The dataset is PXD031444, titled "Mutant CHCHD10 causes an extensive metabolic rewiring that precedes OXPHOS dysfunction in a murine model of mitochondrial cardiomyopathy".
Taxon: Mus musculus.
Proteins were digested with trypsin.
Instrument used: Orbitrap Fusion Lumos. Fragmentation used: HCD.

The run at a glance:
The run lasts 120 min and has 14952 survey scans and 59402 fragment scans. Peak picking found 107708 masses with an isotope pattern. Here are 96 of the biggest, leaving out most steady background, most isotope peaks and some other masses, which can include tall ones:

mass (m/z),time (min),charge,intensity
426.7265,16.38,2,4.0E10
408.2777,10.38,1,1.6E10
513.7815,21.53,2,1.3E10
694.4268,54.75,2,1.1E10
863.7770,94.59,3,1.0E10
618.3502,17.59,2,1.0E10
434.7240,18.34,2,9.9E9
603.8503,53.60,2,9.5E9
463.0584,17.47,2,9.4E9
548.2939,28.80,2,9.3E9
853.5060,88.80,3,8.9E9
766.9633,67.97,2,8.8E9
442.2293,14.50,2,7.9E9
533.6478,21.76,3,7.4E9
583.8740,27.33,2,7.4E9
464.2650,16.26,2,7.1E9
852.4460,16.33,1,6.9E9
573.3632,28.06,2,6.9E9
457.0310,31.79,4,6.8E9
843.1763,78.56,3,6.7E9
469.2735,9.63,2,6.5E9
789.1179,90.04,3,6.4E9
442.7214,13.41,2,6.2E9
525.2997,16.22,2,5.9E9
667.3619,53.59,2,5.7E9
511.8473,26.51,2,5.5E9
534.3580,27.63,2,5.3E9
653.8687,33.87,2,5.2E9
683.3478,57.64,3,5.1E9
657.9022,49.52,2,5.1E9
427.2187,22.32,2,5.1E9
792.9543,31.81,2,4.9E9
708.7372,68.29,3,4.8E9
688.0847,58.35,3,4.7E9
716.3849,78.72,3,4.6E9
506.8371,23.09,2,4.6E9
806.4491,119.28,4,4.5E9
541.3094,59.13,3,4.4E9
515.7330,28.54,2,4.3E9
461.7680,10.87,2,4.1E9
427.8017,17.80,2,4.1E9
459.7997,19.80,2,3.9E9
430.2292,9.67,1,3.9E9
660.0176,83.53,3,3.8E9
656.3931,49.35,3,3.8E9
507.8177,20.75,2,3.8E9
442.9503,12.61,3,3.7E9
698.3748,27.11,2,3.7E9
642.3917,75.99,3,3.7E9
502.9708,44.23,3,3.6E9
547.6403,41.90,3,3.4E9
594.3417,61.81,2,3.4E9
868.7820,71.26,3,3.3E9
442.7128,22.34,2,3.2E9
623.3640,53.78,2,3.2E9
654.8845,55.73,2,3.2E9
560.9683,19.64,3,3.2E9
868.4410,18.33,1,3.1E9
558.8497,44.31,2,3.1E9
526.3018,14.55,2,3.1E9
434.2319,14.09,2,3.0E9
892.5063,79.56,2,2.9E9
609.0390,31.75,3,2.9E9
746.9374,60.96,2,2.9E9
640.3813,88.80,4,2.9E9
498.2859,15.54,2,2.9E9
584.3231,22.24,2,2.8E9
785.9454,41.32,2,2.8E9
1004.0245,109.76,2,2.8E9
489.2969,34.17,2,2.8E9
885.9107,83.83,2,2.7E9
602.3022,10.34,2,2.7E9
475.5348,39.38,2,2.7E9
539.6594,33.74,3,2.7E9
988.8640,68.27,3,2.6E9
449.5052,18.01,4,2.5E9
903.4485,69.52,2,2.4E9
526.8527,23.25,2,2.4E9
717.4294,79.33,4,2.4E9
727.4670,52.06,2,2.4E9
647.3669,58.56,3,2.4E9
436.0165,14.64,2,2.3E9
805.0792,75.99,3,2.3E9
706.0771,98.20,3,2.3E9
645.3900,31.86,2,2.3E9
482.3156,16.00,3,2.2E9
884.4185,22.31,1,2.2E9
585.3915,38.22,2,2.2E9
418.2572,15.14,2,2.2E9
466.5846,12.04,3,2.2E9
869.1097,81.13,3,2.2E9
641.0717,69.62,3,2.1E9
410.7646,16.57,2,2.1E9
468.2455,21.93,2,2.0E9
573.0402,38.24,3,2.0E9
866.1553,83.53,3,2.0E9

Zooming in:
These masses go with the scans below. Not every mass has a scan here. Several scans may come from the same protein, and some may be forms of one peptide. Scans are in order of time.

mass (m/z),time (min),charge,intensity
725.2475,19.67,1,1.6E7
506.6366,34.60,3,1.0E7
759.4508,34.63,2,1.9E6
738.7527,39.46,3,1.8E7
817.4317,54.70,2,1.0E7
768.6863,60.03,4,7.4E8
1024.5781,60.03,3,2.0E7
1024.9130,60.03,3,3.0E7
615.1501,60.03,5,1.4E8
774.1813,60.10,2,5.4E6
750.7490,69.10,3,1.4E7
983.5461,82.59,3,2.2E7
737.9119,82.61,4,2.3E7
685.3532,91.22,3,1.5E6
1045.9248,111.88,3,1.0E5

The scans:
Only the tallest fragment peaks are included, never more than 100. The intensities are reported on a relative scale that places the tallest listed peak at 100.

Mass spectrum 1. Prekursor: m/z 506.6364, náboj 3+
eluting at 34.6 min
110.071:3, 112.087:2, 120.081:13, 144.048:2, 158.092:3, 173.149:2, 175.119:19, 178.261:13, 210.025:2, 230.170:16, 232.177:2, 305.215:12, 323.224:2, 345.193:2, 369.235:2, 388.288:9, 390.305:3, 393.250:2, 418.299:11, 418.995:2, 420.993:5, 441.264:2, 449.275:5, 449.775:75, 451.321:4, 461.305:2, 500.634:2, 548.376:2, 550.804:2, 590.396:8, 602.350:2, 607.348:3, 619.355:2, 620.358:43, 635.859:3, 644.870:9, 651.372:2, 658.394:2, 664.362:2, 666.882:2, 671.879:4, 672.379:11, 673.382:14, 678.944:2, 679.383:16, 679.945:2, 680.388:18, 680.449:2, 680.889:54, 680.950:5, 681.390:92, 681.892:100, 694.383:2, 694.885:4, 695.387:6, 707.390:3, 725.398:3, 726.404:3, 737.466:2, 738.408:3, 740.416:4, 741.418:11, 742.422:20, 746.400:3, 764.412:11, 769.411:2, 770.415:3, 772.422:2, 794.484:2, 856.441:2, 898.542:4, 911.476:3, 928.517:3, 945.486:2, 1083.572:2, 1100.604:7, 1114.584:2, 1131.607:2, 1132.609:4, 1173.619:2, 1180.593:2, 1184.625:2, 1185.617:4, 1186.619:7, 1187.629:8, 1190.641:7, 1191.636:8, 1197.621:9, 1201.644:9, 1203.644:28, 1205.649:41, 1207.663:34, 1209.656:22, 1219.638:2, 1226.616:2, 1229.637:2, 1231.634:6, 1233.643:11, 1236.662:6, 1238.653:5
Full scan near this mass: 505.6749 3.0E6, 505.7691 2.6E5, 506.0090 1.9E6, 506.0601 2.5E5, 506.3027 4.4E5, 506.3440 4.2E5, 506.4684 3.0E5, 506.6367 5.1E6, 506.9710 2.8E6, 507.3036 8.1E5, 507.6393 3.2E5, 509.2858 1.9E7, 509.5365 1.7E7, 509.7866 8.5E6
Hits:
#1 (+304.21)-LSDSGFK(+304.21)R (confidence 99%)
Labelled peaks:
  175.119 y1
  898.542 y5
  449.775 y5(2+)
  1100.604 y7
  550.804 y7(2+)
  418.299 b1
  620.358 b3
  707.390 b4
  764.412 b5
  911.476 b6
  158.092 y1-17
  590.396 y2-17
  737.466 y3-17
  369.235 y3-17(2+)
  794.484 y4-17
  441.264 y5-17(2+)
  1083.572 y7-17
  602.350 b3-18
  746.400 b5-18
  390.305 a1
  500.634 prec-18(3+)
  112.087 imm(R-17)
  120.081 imm(F)
  305.215 tag ion

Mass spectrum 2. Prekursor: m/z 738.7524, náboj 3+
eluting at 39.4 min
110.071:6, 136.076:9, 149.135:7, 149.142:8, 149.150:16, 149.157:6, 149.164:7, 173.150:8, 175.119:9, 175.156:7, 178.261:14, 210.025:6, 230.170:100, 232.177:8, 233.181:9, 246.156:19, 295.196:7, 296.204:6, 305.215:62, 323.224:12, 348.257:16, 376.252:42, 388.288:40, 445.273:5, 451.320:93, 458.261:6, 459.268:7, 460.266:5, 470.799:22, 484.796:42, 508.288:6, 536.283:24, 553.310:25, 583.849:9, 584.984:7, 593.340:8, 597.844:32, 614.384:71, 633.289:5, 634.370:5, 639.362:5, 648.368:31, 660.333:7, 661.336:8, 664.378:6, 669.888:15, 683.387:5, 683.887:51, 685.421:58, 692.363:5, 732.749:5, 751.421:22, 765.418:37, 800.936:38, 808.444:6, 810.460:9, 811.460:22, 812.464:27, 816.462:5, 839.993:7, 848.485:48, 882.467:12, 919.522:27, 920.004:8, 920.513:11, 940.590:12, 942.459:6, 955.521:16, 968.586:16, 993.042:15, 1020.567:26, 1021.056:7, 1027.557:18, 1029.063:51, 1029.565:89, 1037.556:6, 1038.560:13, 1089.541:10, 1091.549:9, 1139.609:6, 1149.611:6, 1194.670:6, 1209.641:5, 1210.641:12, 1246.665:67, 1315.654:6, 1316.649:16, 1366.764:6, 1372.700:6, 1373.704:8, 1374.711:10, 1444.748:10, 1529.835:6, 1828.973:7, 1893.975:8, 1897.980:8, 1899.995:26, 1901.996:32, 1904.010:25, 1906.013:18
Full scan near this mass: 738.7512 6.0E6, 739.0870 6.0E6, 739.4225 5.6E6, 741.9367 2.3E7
Hits:
#1 (+304.21)-AC(+57.02)K(+304.21)PETAYAYK(+304.21) (confidence 99%)
Labelled peaks:
  451.320 y1
  614.384 y2
  685.421 y3
  848.485 y4
  919.522 y5
  460.266 y5(2+)
  1020.567 y6
  1149.611 y7
  1246.665 y8
  839.993 y9(2+)
  920.004 y10(2+)
  376.252 b1
  536.283 b2
  968.586 b3
  484.796 b3(2+)
  597.844 b5(2+)
  648.368 b6(2+)
  1366.764 b7
  683.887 b7(2+)
  1529.835 b8
  765.418 b8(2+)
  800.936 b9(2+)
  882.467 b10(2+)
  639.362 b6-18(2+)
  348.257 a1
  508.288 a2
  940.590 a3
  732.749 prec-18(3+)
  593.340 internal-C(+57.02)K(+304.21)
  633.289 internal-PETAYA
  136.076 imm(Y)
  305.215 tag ion
  920.513 y10(2+) iso1

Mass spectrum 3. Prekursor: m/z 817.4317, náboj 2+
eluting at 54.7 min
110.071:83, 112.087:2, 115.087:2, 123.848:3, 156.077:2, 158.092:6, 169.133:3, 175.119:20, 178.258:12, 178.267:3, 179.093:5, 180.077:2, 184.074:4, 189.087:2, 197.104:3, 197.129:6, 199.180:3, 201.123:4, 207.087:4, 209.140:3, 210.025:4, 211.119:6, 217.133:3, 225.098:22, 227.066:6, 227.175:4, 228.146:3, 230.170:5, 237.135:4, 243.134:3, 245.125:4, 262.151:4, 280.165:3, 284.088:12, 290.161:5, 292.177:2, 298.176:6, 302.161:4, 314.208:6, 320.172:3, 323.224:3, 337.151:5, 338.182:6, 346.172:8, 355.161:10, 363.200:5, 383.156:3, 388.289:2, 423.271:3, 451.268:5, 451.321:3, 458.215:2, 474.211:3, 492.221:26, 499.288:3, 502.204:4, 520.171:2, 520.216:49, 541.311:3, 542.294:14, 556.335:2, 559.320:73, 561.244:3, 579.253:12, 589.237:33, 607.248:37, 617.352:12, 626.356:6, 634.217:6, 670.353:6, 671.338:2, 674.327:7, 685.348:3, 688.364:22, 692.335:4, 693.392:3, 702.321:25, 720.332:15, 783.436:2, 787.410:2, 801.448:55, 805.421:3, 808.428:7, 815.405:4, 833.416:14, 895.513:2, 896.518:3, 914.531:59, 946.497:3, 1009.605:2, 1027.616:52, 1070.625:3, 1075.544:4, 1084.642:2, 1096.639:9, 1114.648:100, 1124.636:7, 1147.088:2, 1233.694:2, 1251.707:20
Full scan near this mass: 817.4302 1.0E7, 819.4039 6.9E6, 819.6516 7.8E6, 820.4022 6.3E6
Hits: none found

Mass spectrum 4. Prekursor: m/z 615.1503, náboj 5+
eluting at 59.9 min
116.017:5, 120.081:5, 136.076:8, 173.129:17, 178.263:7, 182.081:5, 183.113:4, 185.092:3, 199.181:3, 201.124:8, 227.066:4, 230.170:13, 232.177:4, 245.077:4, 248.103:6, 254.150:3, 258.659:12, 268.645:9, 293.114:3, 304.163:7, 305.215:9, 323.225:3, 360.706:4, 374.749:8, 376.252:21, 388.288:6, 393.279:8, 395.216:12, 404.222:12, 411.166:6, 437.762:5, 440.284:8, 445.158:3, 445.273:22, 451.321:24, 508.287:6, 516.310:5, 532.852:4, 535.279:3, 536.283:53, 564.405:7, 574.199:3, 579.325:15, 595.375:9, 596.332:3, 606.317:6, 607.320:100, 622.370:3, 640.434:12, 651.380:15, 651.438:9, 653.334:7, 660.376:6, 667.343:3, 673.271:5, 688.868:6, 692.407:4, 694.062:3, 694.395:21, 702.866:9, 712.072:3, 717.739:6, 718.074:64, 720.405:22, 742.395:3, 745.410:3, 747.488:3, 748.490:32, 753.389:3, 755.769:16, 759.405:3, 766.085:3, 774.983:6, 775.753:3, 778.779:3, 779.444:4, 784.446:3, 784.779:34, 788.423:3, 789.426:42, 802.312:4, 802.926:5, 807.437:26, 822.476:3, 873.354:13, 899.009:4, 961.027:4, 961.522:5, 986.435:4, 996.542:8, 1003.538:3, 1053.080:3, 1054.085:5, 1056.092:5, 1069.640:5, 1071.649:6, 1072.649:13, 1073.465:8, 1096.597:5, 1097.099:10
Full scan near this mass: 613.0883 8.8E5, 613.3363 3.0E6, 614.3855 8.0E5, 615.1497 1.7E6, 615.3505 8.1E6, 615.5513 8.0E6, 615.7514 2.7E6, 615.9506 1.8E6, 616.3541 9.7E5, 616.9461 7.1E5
Hits:
#1 (+304.21)-AC(+57.02)ALSIAESC(+57.02)RPGDK(+304.21)VPSIK(+304.21) (confidence 99%)
Labelled peaks:
  451.321 y1
  564.405 y2
  651.438 y3
  748.490 y4
  374.749 y4(2+)
  640.434 y6(2+)
  774.983 y9(2+)
  622.370 y11(3+)
  651.380 y12(3+)
  694.395 y13(3+)
  718.074 y14(3+)
  755.769 y15(3+)
  784.779 y16(3+)
  822.476 y17(3+)
  376.252 b1
  536.283 b2
  607.320 b3
  720.405 b4
  807.437 b5
  742.395 b15(3+)
  789.426 b5-18
  508.287 a2
  579.325 a3
  692.407 a4
  779.444 a5
  173.129 internal-LS-28
  183.113 internal-LS-18
  185.092 internal-PS
  201.124 internal-LS
  305.215 tag ion

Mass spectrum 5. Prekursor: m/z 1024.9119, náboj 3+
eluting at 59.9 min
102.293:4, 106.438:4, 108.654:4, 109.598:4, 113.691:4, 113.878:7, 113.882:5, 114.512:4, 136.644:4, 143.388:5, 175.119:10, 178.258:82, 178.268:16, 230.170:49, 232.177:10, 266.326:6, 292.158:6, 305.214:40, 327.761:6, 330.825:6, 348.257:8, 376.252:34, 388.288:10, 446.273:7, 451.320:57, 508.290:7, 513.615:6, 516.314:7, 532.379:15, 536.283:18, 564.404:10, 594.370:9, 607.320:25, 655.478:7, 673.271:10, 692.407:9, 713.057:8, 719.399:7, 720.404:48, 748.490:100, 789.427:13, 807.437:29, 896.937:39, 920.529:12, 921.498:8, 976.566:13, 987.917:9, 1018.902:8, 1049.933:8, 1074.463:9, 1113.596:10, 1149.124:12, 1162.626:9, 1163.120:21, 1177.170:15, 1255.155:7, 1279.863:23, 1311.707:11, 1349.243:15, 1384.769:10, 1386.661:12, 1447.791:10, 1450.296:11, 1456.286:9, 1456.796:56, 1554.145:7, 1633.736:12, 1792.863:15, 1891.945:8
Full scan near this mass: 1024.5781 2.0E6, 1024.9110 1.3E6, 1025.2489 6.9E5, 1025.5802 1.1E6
Hits:
#1 (+304.21)-AC(+57.02)ALSIAESC(+57.02)RPGDK(+304.21)VPSIK(+304.21) selected as M+1 (confidence 99%)
Labelled peaks:
  451.320 y1
  564.404 y2
  748.490 y4
  1279.863 y6
  976.566 y12(2+)
  376.252 b1
  536.283 b2
  607.320 b3
  720.404 b4
  807.437 b5
  920.529 b6
  1792.863 b14
  896.937 b14(2+)
  1162.626 b16(2+)
  789.427 b5-18
  348.257 a1
  508.290 a2
  692.407 a4
  1018.902 prec-17(3+)
  532.379 internal-K(+304.21)V
  305.214 tag ion
  1163.120 b16(2+) iso1

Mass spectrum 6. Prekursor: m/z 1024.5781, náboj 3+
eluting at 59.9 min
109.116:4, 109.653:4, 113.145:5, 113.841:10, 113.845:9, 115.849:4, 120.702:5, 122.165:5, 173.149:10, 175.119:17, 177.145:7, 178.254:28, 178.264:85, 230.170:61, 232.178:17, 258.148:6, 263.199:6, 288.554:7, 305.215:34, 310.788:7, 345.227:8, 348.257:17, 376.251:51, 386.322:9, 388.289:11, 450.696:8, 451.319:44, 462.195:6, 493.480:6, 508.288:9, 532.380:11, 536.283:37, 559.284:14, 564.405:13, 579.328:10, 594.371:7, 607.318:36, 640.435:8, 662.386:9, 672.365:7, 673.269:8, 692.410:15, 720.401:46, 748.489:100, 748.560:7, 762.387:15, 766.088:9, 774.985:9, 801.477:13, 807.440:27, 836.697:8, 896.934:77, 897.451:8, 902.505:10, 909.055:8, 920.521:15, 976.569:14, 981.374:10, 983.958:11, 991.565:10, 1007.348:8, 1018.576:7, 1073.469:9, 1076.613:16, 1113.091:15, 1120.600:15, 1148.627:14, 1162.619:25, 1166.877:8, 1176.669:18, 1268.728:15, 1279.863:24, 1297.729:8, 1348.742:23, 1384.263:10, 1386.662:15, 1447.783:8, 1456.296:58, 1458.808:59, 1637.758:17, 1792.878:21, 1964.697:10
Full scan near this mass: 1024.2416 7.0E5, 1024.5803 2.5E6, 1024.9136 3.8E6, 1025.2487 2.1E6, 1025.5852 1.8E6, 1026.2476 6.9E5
Same neutral mass as scan 4, at another charge and at about the same time. The peaks in common include that scan's b3, b4, b5, y1, y2, y4, y6(2+) and y9(2+).
Hits:
#1 (+304.21)-AC(+57.02)ALSIAESC(+57.02)RPGDK(+304.21)VPSIK(+304.21) (confidence 99%)
Labelled peaks:
  451.319 y1
  564.405 y2
  748.489 y4
  1279.863 y6
  640.435 y6(2+)
  774.985 y9(2+)
  976.569 y12(2+)
  1076.613 y14(2+)
  1176.669 y16(2+)
  1268.728 y18(2+)
  1348.742 y19(2+)
  376.251 b1
  536.283 b2
  607.318 b3
  720.401 b4
  807.440 b5
  920.521 b6
  991.565 b7
  1120.600 b8
  762.387 b11(2+)
  1792.878 b14
  896.934 b14(2+)
  1113.091 b15(2+)
  1162.619 b16(2+)
  902.505 b6-18
  348.257 a1
  508.288 a2
  579.328 a3
  692.410 a4
  1018.576 prec-18(3+)
  532.380 internal-K(+304.21)V
  801.477 internal-PGDK(+304.21)V
  305.215 tag ion

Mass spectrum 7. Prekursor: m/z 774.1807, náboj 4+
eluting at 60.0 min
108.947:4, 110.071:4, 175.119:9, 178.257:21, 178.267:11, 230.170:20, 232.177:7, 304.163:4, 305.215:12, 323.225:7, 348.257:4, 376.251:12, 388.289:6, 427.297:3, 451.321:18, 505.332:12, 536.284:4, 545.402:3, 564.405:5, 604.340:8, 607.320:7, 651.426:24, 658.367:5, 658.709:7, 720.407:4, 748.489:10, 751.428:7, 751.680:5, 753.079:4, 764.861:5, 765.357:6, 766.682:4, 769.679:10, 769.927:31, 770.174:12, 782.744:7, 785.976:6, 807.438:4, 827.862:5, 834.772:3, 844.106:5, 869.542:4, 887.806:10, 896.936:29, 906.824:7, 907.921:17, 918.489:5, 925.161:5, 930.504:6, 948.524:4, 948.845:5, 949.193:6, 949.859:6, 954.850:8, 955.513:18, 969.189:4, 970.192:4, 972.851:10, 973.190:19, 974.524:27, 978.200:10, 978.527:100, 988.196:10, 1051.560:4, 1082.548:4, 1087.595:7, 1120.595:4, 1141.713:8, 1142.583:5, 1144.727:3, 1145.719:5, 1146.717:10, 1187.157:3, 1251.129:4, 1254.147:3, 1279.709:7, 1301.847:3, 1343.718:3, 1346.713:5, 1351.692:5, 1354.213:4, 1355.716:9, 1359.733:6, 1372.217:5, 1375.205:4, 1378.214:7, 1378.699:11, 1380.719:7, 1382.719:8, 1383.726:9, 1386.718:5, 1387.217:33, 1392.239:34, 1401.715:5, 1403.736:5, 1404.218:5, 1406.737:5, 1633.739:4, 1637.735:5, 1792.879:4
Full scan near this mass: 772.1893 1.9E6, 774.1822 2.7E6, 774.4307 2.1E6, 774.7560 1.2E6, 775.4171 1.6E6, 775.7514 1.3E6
Hits: none found

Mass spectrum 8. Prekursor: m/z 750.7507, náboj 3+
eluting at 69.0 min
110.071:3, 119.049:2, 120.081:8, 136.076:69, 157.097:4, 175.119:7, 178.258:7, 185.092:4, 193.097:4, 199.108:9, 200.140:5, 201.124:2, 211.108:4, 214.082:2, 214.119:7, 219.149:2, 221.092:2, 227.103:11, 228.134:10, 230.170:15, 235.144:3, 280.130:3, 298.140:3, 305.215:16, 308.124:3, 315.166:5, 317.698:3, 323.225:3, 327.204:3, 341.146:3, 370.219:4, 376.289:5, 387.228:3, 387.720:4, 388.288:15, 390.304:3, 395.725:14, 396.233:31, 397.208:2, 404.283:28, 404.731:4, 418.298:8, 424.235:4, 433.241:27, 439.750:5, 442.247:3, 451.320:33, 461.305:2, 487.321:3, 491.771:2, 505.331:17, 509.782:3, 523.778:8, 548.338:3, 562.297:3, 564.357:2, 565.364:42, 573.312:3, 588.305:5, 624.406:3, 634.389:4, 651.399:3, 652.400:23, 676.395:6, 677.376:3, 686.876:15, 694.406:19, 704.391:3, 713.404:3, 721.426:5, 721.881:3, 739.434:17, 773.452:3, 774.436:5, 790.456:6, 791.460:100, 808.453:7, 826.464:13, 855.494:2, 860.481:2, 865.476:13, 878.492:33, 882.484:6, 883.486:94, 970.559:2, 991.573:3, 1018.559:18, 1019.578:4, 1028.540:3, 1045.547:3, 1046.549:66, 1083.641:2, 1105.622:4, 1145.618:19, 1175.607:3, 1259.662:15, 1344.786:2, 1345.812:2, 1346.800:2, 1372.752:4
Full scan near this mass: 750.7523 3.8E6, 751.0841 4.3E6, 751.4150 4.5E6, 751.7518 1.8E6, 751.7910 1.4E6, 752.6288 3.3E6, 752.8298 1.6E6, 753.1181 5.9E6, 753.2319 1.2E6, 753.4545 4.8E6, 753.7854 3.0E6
Hits:
#1 (+304.21)-VTFSSGYVNLSPENK(+304.21) (confidence 99%)
Labelled peaks:
  451.320 y1
  565.364 y2
  694.406 y3
  791.460 y4
  396.233 y4(2+)
  878.492 y5
  439.750 y5(2+)
  991.573 y6
  1105.622 y7
  404.283 b1
  505.331 b2
  652.400 b3
  739.434 b4
  826.464 b5
  883.486 b6
  1046.549 b7
  1145.618 b8
  1259.662 b9
  1372.752 b10
  548.338 y2-17
  676.395 y3-18
  677.376 y3-17
  773.452 y4-18
  774.436 y4-17
  387.228 y4-18(2+)
  387.720 y4-17(2+)
  860.481 y5-18
  487.321 b2-18
  634.389 b3-18
  721.426 b4-18
  808.453 b5-18
  865.476 b6-18
  1028.540 b7-18
  376.289 a1
  624.406 a3
  855.494 a6
  1018.559 a7
  157.097 internal-SP-28
  185.092 internal-SP
  193.097 internal-GY-28
  199.108 internal-PE-28
  200.140 internal-NL-28
  201.124 internal-LS
  214.119 internal-VN
  221.092 internal-GY
  227.103 internal-PE
  228.134 internal-NL
  308.124 internal-SGY
  315.166 internal-NLS
  327.204 internal-VNL
  341.146 internal-PEN
  120.081 imm(F)
  136.076 imm(Y)
  305.215 tag ion

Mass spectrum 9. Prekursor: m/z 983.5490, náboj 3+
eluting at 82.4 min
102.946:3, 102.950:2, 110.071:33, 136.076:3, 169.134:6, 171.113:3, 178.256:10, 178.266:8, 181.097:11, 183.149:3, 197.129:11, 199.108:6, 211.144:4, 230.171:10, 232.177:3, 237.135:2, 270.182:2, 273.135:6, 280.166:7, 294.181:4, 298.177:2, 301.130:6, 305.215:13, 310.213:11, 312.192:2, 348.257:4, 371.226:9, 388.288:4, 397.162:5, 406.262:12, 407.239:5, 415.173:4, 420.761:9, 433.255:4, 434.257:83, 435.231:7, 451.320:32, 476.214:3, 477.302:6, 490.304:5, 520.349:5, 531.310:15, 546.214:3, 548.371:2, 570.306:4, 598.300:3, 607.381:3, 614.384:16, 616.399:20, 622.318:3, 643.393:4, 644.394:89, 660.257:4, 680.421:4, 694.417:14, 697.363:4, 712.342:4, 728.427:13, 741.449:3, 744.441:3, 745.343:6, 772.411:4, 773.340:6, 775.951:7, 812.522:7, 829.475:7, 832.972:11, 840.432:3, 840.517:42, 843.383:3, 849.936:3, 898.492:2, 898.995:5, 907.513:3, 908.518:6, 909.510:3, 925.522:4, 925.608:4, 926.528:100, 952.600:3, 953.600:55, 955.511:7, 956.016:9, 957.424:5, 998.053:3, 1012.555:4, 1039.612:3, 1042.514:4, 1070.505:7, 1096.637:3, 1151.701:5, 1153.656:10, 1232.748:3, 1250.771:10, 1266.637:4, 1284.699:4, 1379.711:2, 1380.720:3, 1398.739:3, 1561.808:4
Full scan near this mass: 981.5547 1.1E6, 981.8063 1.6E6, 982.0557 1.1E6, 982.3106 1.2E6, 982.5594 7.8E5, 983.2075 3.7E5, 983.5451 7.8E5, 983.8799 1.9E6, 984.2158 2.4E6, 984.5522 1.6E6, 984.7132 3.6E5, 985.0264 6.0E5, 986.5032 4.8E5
Hits:
#1 (+304.21)-EPIPVLPTVHYNMGGIPTNYK(+304.21) (confidence 99%)
Labelled peaks:
  451.320 y1
  614.384 y2
  728.427 y3
  829.475 y4
  926.528 y5
  1039.612 y6
  1096.637 y7
  1153.656 y8
  1284.699 y9
  1398.739 y10
  1561.808 y11
  849.936 y12(2+)
  434.257 b1
  531.310 b2
  644.394 b3
  741.449 b4
  840.517 b5
  953.600 b6
  1151.701 b8
  1250.771 b9
  694.417 b10(2+)
  775.951 b11(2+)
  832.972 b12(2+)
  898.492 b13(2+)
  955.511 b15(2+)
  908.518 y5-18
  1380.720 y10-18
  1232.748 b9-18
  406.262 a1
  616.399 a3
  812.522 a5
  925.608 a6
  169.134 internal-PV-28
  171.113 internal-GI
  181.097 internal-PT-18
  183.149 internal-PI-28
  197.129 internal-PV
  199.108 internal-PT
  211.144 internal-PI
  237.135 internal-VH
  273.135 internal-HY-28
  280.166 internal-PTV-18
  294.181 internal-LPT-18
  298.177 internal-PTV
  301.130 internal-HY
  310.213 internal-IPV
  312.192 internal-LPT
  415.173 internal-HYN
  476.214 internal-PTNY
  520.349 internal-PIPVL
  546.214 internal-HYNM
  598.300 internal-PTVHY
  607.381 internal-PVLPTV
  712.342 internal-PTVHYN
  110.071 imm(H)
  136.076 imm(Y)
  305.215 tag ion
  898.995 b13(2+) iso1
  956.016 b15(2+) iso1

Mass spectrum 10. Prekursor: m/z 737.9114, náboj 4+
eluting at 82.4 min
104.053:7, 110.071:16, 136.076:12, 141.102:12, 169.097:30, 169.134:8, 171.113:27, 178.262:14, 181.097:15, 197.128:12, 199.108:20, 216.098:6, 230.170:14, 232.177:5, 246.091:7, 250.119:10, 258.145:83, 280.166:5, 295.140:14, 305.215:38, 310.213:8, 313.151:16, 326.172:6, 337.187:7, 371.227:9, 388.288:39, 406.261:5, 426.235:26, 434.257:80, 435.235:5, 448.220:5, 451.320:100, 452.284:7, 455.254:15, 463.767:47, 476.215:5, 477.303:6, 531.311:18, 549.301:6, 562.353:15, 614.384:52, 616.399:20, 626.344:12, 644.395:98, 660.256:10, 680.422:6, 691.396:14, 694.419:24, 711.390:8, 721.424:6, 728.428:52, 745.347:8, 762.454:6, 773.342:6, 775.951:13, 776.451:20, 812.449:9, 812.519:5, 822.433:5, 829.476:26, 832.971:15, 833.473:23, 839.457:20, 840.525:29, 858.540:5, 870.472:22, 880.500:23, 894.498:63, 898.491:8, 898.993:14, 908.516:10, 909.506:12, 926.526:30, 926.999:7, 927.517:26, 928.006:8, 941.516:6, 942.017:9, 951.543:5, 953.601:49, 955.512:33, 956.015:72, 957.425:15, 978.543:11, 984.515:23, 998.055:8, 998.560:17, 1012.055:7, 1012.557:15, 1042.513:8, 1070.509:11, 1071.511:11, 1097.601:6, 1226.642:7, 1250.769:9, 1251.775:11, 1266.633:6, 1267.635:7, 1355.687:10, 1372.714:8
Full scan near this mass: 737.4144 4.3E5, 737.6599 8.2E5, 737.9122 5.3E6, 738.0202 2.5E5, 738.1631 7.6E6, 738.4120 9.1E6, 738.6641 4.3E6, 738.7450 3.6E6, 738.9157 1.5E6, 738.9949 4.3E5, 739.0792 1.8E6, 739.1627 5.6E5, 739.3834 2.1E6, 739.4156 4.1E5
Same neutral mass as scan 9, in a different charge state and at about the same time. Recurring here: that scan's b12(2+), b13(2+), b15(2+), y1, y2, y3, y4 and y5.
Hits:
#1 (+304.21)-EPIPVLPTVHYNMGGIPTNYK(+304.21) (confidence 99%)
Labelled peaks:
  451.320 y1
  614.384 y2
  728.428 y3
  829.476 y4
  926.526 y5
  463.767 y5(2+)
  434.257 b1
  531.311 b2
  644.395 b3
  953.601 b6
  1250.769 b9
  694.419 b10(2+)
  775.951 b11(2+)
  832.971 b12(2+)
  898.491 b13(2+)
  926.999 b14(2+)
  955.512 b15(2+)
  1012.055 b16(2+)
  812.449 y4-17
  908.516 y5-18
  909.506 y5-17
  455.254 y5-17(2+)
  406.261 a1
  616.399 a3
  169.134 internal-PV-28
  171.113 internal-GI
  181.097 internal-PT-18
  197.128 internal-PV
  199.108 internal-PT
  216.098 internal-TN
  246.091 internal-NM
  295.140 internal-PTN-18
  310.213 internal-IPV
  313.151 internal-PTN
  426.235 internal-IPTN
  435.235 internal-PTVH
  476.215 internal-PTNY
  104.053 imm(M)
  110.071 imm(H)
  136.076 imm(Y)
  305.215 tag ion
  776.451 b11(2+) iso1
  833.473 b12(2+) iso1
  898.993 b13(2+) iso1
  956.015 b15(2+) iso1
  1012.557 b16(2+) iso1
  1251.775 b9 iso1

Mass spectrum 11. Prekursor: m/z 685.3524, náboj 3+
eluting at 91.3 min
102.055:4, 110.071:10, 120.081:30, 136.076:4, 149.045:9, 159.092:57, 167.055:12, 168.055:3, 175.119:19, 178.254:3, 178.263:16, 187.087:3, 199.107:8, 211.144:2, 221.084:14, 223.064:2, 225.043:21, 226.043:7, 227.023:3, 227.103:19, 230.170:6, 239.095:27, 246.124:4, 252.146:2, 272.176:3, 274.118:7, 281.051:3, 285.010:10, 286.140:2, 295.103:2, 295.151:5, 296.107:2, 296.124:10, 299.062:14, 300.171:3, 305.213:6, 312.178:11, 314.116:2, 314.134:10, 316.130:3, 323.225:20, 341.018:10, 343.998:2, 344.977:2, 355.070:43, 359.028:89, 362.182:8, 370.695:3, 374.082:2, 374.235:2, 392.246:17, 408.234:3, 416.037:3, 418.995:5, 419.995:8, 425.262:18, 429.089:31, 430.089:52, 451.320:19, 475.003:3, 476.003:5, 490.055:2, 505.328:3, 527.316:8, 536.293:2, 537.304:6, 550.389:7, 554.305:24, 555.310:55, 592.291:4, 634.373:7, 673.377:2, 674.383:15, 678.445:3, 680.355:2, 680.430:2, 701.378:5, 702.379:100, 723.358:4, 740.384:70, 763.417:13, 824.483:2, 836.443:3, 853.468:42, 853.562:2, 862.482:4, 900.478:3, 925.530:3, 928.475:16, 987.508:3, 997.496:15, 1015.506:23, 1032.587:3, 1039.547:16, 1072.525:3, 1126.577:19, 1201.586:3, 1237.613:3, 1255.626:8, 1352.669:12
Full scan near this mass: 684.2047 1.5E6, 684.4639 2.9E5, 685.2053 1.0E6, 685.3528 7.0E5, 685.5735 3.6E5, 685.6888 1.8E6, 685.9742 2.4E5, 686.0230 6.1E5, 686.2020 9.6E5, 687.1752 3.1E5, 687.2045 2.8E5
Hits:
#1 (+304.21)-SYFPESWLWEIHR (confidence 99%)
Labelled peaks:
  175.119 y1
  312.178 y2
  425.262 y3
  554.305 y4
  740.384 y5
  370.695 y5(2+)
  853.468 y6
  1039.547 y7
  1126.577 y8
  1255.626 y9
  1352.669 y10
  392.246 b1
  555.310 b2
  702.379 b3
  928.475 b5
  1015.506 b6
  1201.586 b7
  295.151 y2-17
  408.234 y3-17
  536.293 y4-18
  723.358 y5-17
  362.182 y5-17(2+)
  836.443 y6-17
  1237.613 y9-18
  537.304 b2-18
  997.496 b6-18
  527.316 a2
  674.383 a3
  900.478 a5
  987.508 a6
  199.107 internal-PE-28
  227.103 internal-PE
  246.124 internal-SW-28
  272.176 internal-WL-28
  274.118 internal-SW
  296.124 internal-PES-18
  300.171 internal-WL
  314.134 internal-PES
  316.130 internal-WE
  102.055 imm(E)
  110.071 imm(H)
  120.081 imm(F)
  136.076 imm(Y)
  159.092 imm(W)
  305.213 tag ion

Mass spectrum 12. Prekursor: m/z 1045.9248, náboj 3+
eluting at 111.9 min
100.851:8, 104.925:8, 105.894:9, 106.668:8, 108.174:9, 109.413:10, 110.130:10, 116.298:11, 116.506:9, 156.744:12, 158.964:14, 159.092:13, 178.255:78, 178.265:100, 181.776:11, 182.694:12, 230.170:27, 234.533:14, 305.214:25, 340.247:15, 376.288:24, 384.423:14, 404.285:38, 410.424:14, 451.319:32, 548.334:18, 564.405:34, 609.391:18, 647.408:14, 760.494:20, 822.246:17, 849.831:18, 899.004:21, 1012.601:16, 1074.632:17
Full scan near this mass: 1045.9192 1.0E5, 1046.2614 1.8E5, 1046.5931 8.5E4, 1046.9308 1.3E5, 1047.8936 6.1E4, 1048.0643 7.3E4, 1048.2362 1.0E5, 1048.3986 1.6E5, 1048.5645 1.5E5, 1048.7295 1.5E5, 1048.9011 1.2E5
Hits:
#1 (+304.21)-VGSVLQEGC(+57.02)EK(+304.21)ISQLYGDLK(+304.21) (confidence 90%)
Labelled peaks:
  451.319 y1
  564.405 y2
  1012.601 y6
  404.285 b1
  548.334 b3
  647.408 b4
  760.494 b5
  1074.632 b8
  376.288 a1
  305.214 tag ion

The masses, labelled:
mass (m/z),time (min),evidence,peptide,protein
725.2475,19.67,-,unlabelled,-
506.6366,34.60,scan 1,(+304.21)-LSDSGFK(+304.21)R,C5
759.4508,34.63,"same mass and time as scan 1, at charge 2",(+304.21)-LSDSGFK(+304.21)R,C5
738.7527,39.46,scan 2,(+304.21)-AC(+57.02)K(+304.21)PETAYAYK(+304.21),C5
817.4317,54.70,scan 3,unlabelled,-
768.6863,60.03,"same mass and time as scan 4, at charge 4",(+304.21)-AC(+57.02)ALSIAESC(+57.02)RPGDK(+304.21)VPSIK(+304.21),Sdha
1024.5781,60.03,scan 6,(+304.21)-AC(+57.02)ALSIAESC(+57.02)RPGDK(+304.21)VPSIK(+304.21),Sdha
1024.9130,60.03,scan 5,(+304.21)-AC(+57.02)ALSIAESC(+57.02)RPGDK(+304.21)VPSIK(+304.21) selected as M+1,Sdha
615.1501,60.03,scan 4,(+304.21)-AC(+57.02)ALSIAESC(+57.02)RPGDK(+304.21)VPSIK(+304.21),Sdha
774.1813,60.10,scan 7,unlabelled,-
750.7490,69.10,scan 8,(+304.21)-VTFSSGYVNLSPENK(+304.21),C5
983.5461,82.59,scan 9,(+304.21)-EPIPVLPTVHYNMGGIPTNYK(+304.21),Sdha
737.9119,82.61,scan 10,(+304.21)-EPIPVLPTVHYNMGGIPTNYK(+304.21),Sdha
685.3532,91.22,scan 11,(+304.21)-SYFPESWLWEIHR,C5
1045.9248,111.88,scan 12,(+304.21)-VGSVLQEGC(+57.02)EK(+304.21)ISQLYGDLK(+304.21),Sdha

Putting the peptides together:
- Scans 1, 2, 8 and 11: 4 peptides of Complement C5 (C5, P06684). These scans cover residues 64-78, 771-783, 1398-1405 and 1556-1566 of its 1680 residues.
- Scans 4, 5, 6, 9, 10 and 12: 3 peptides of Succinate dehydrogenase [ubiquinone] flavoprotein subunit, mitochondrial (Sdha, Q8K2B3). These scans cover residues 398-418, 466-485 and 528-547 of its 664 residues.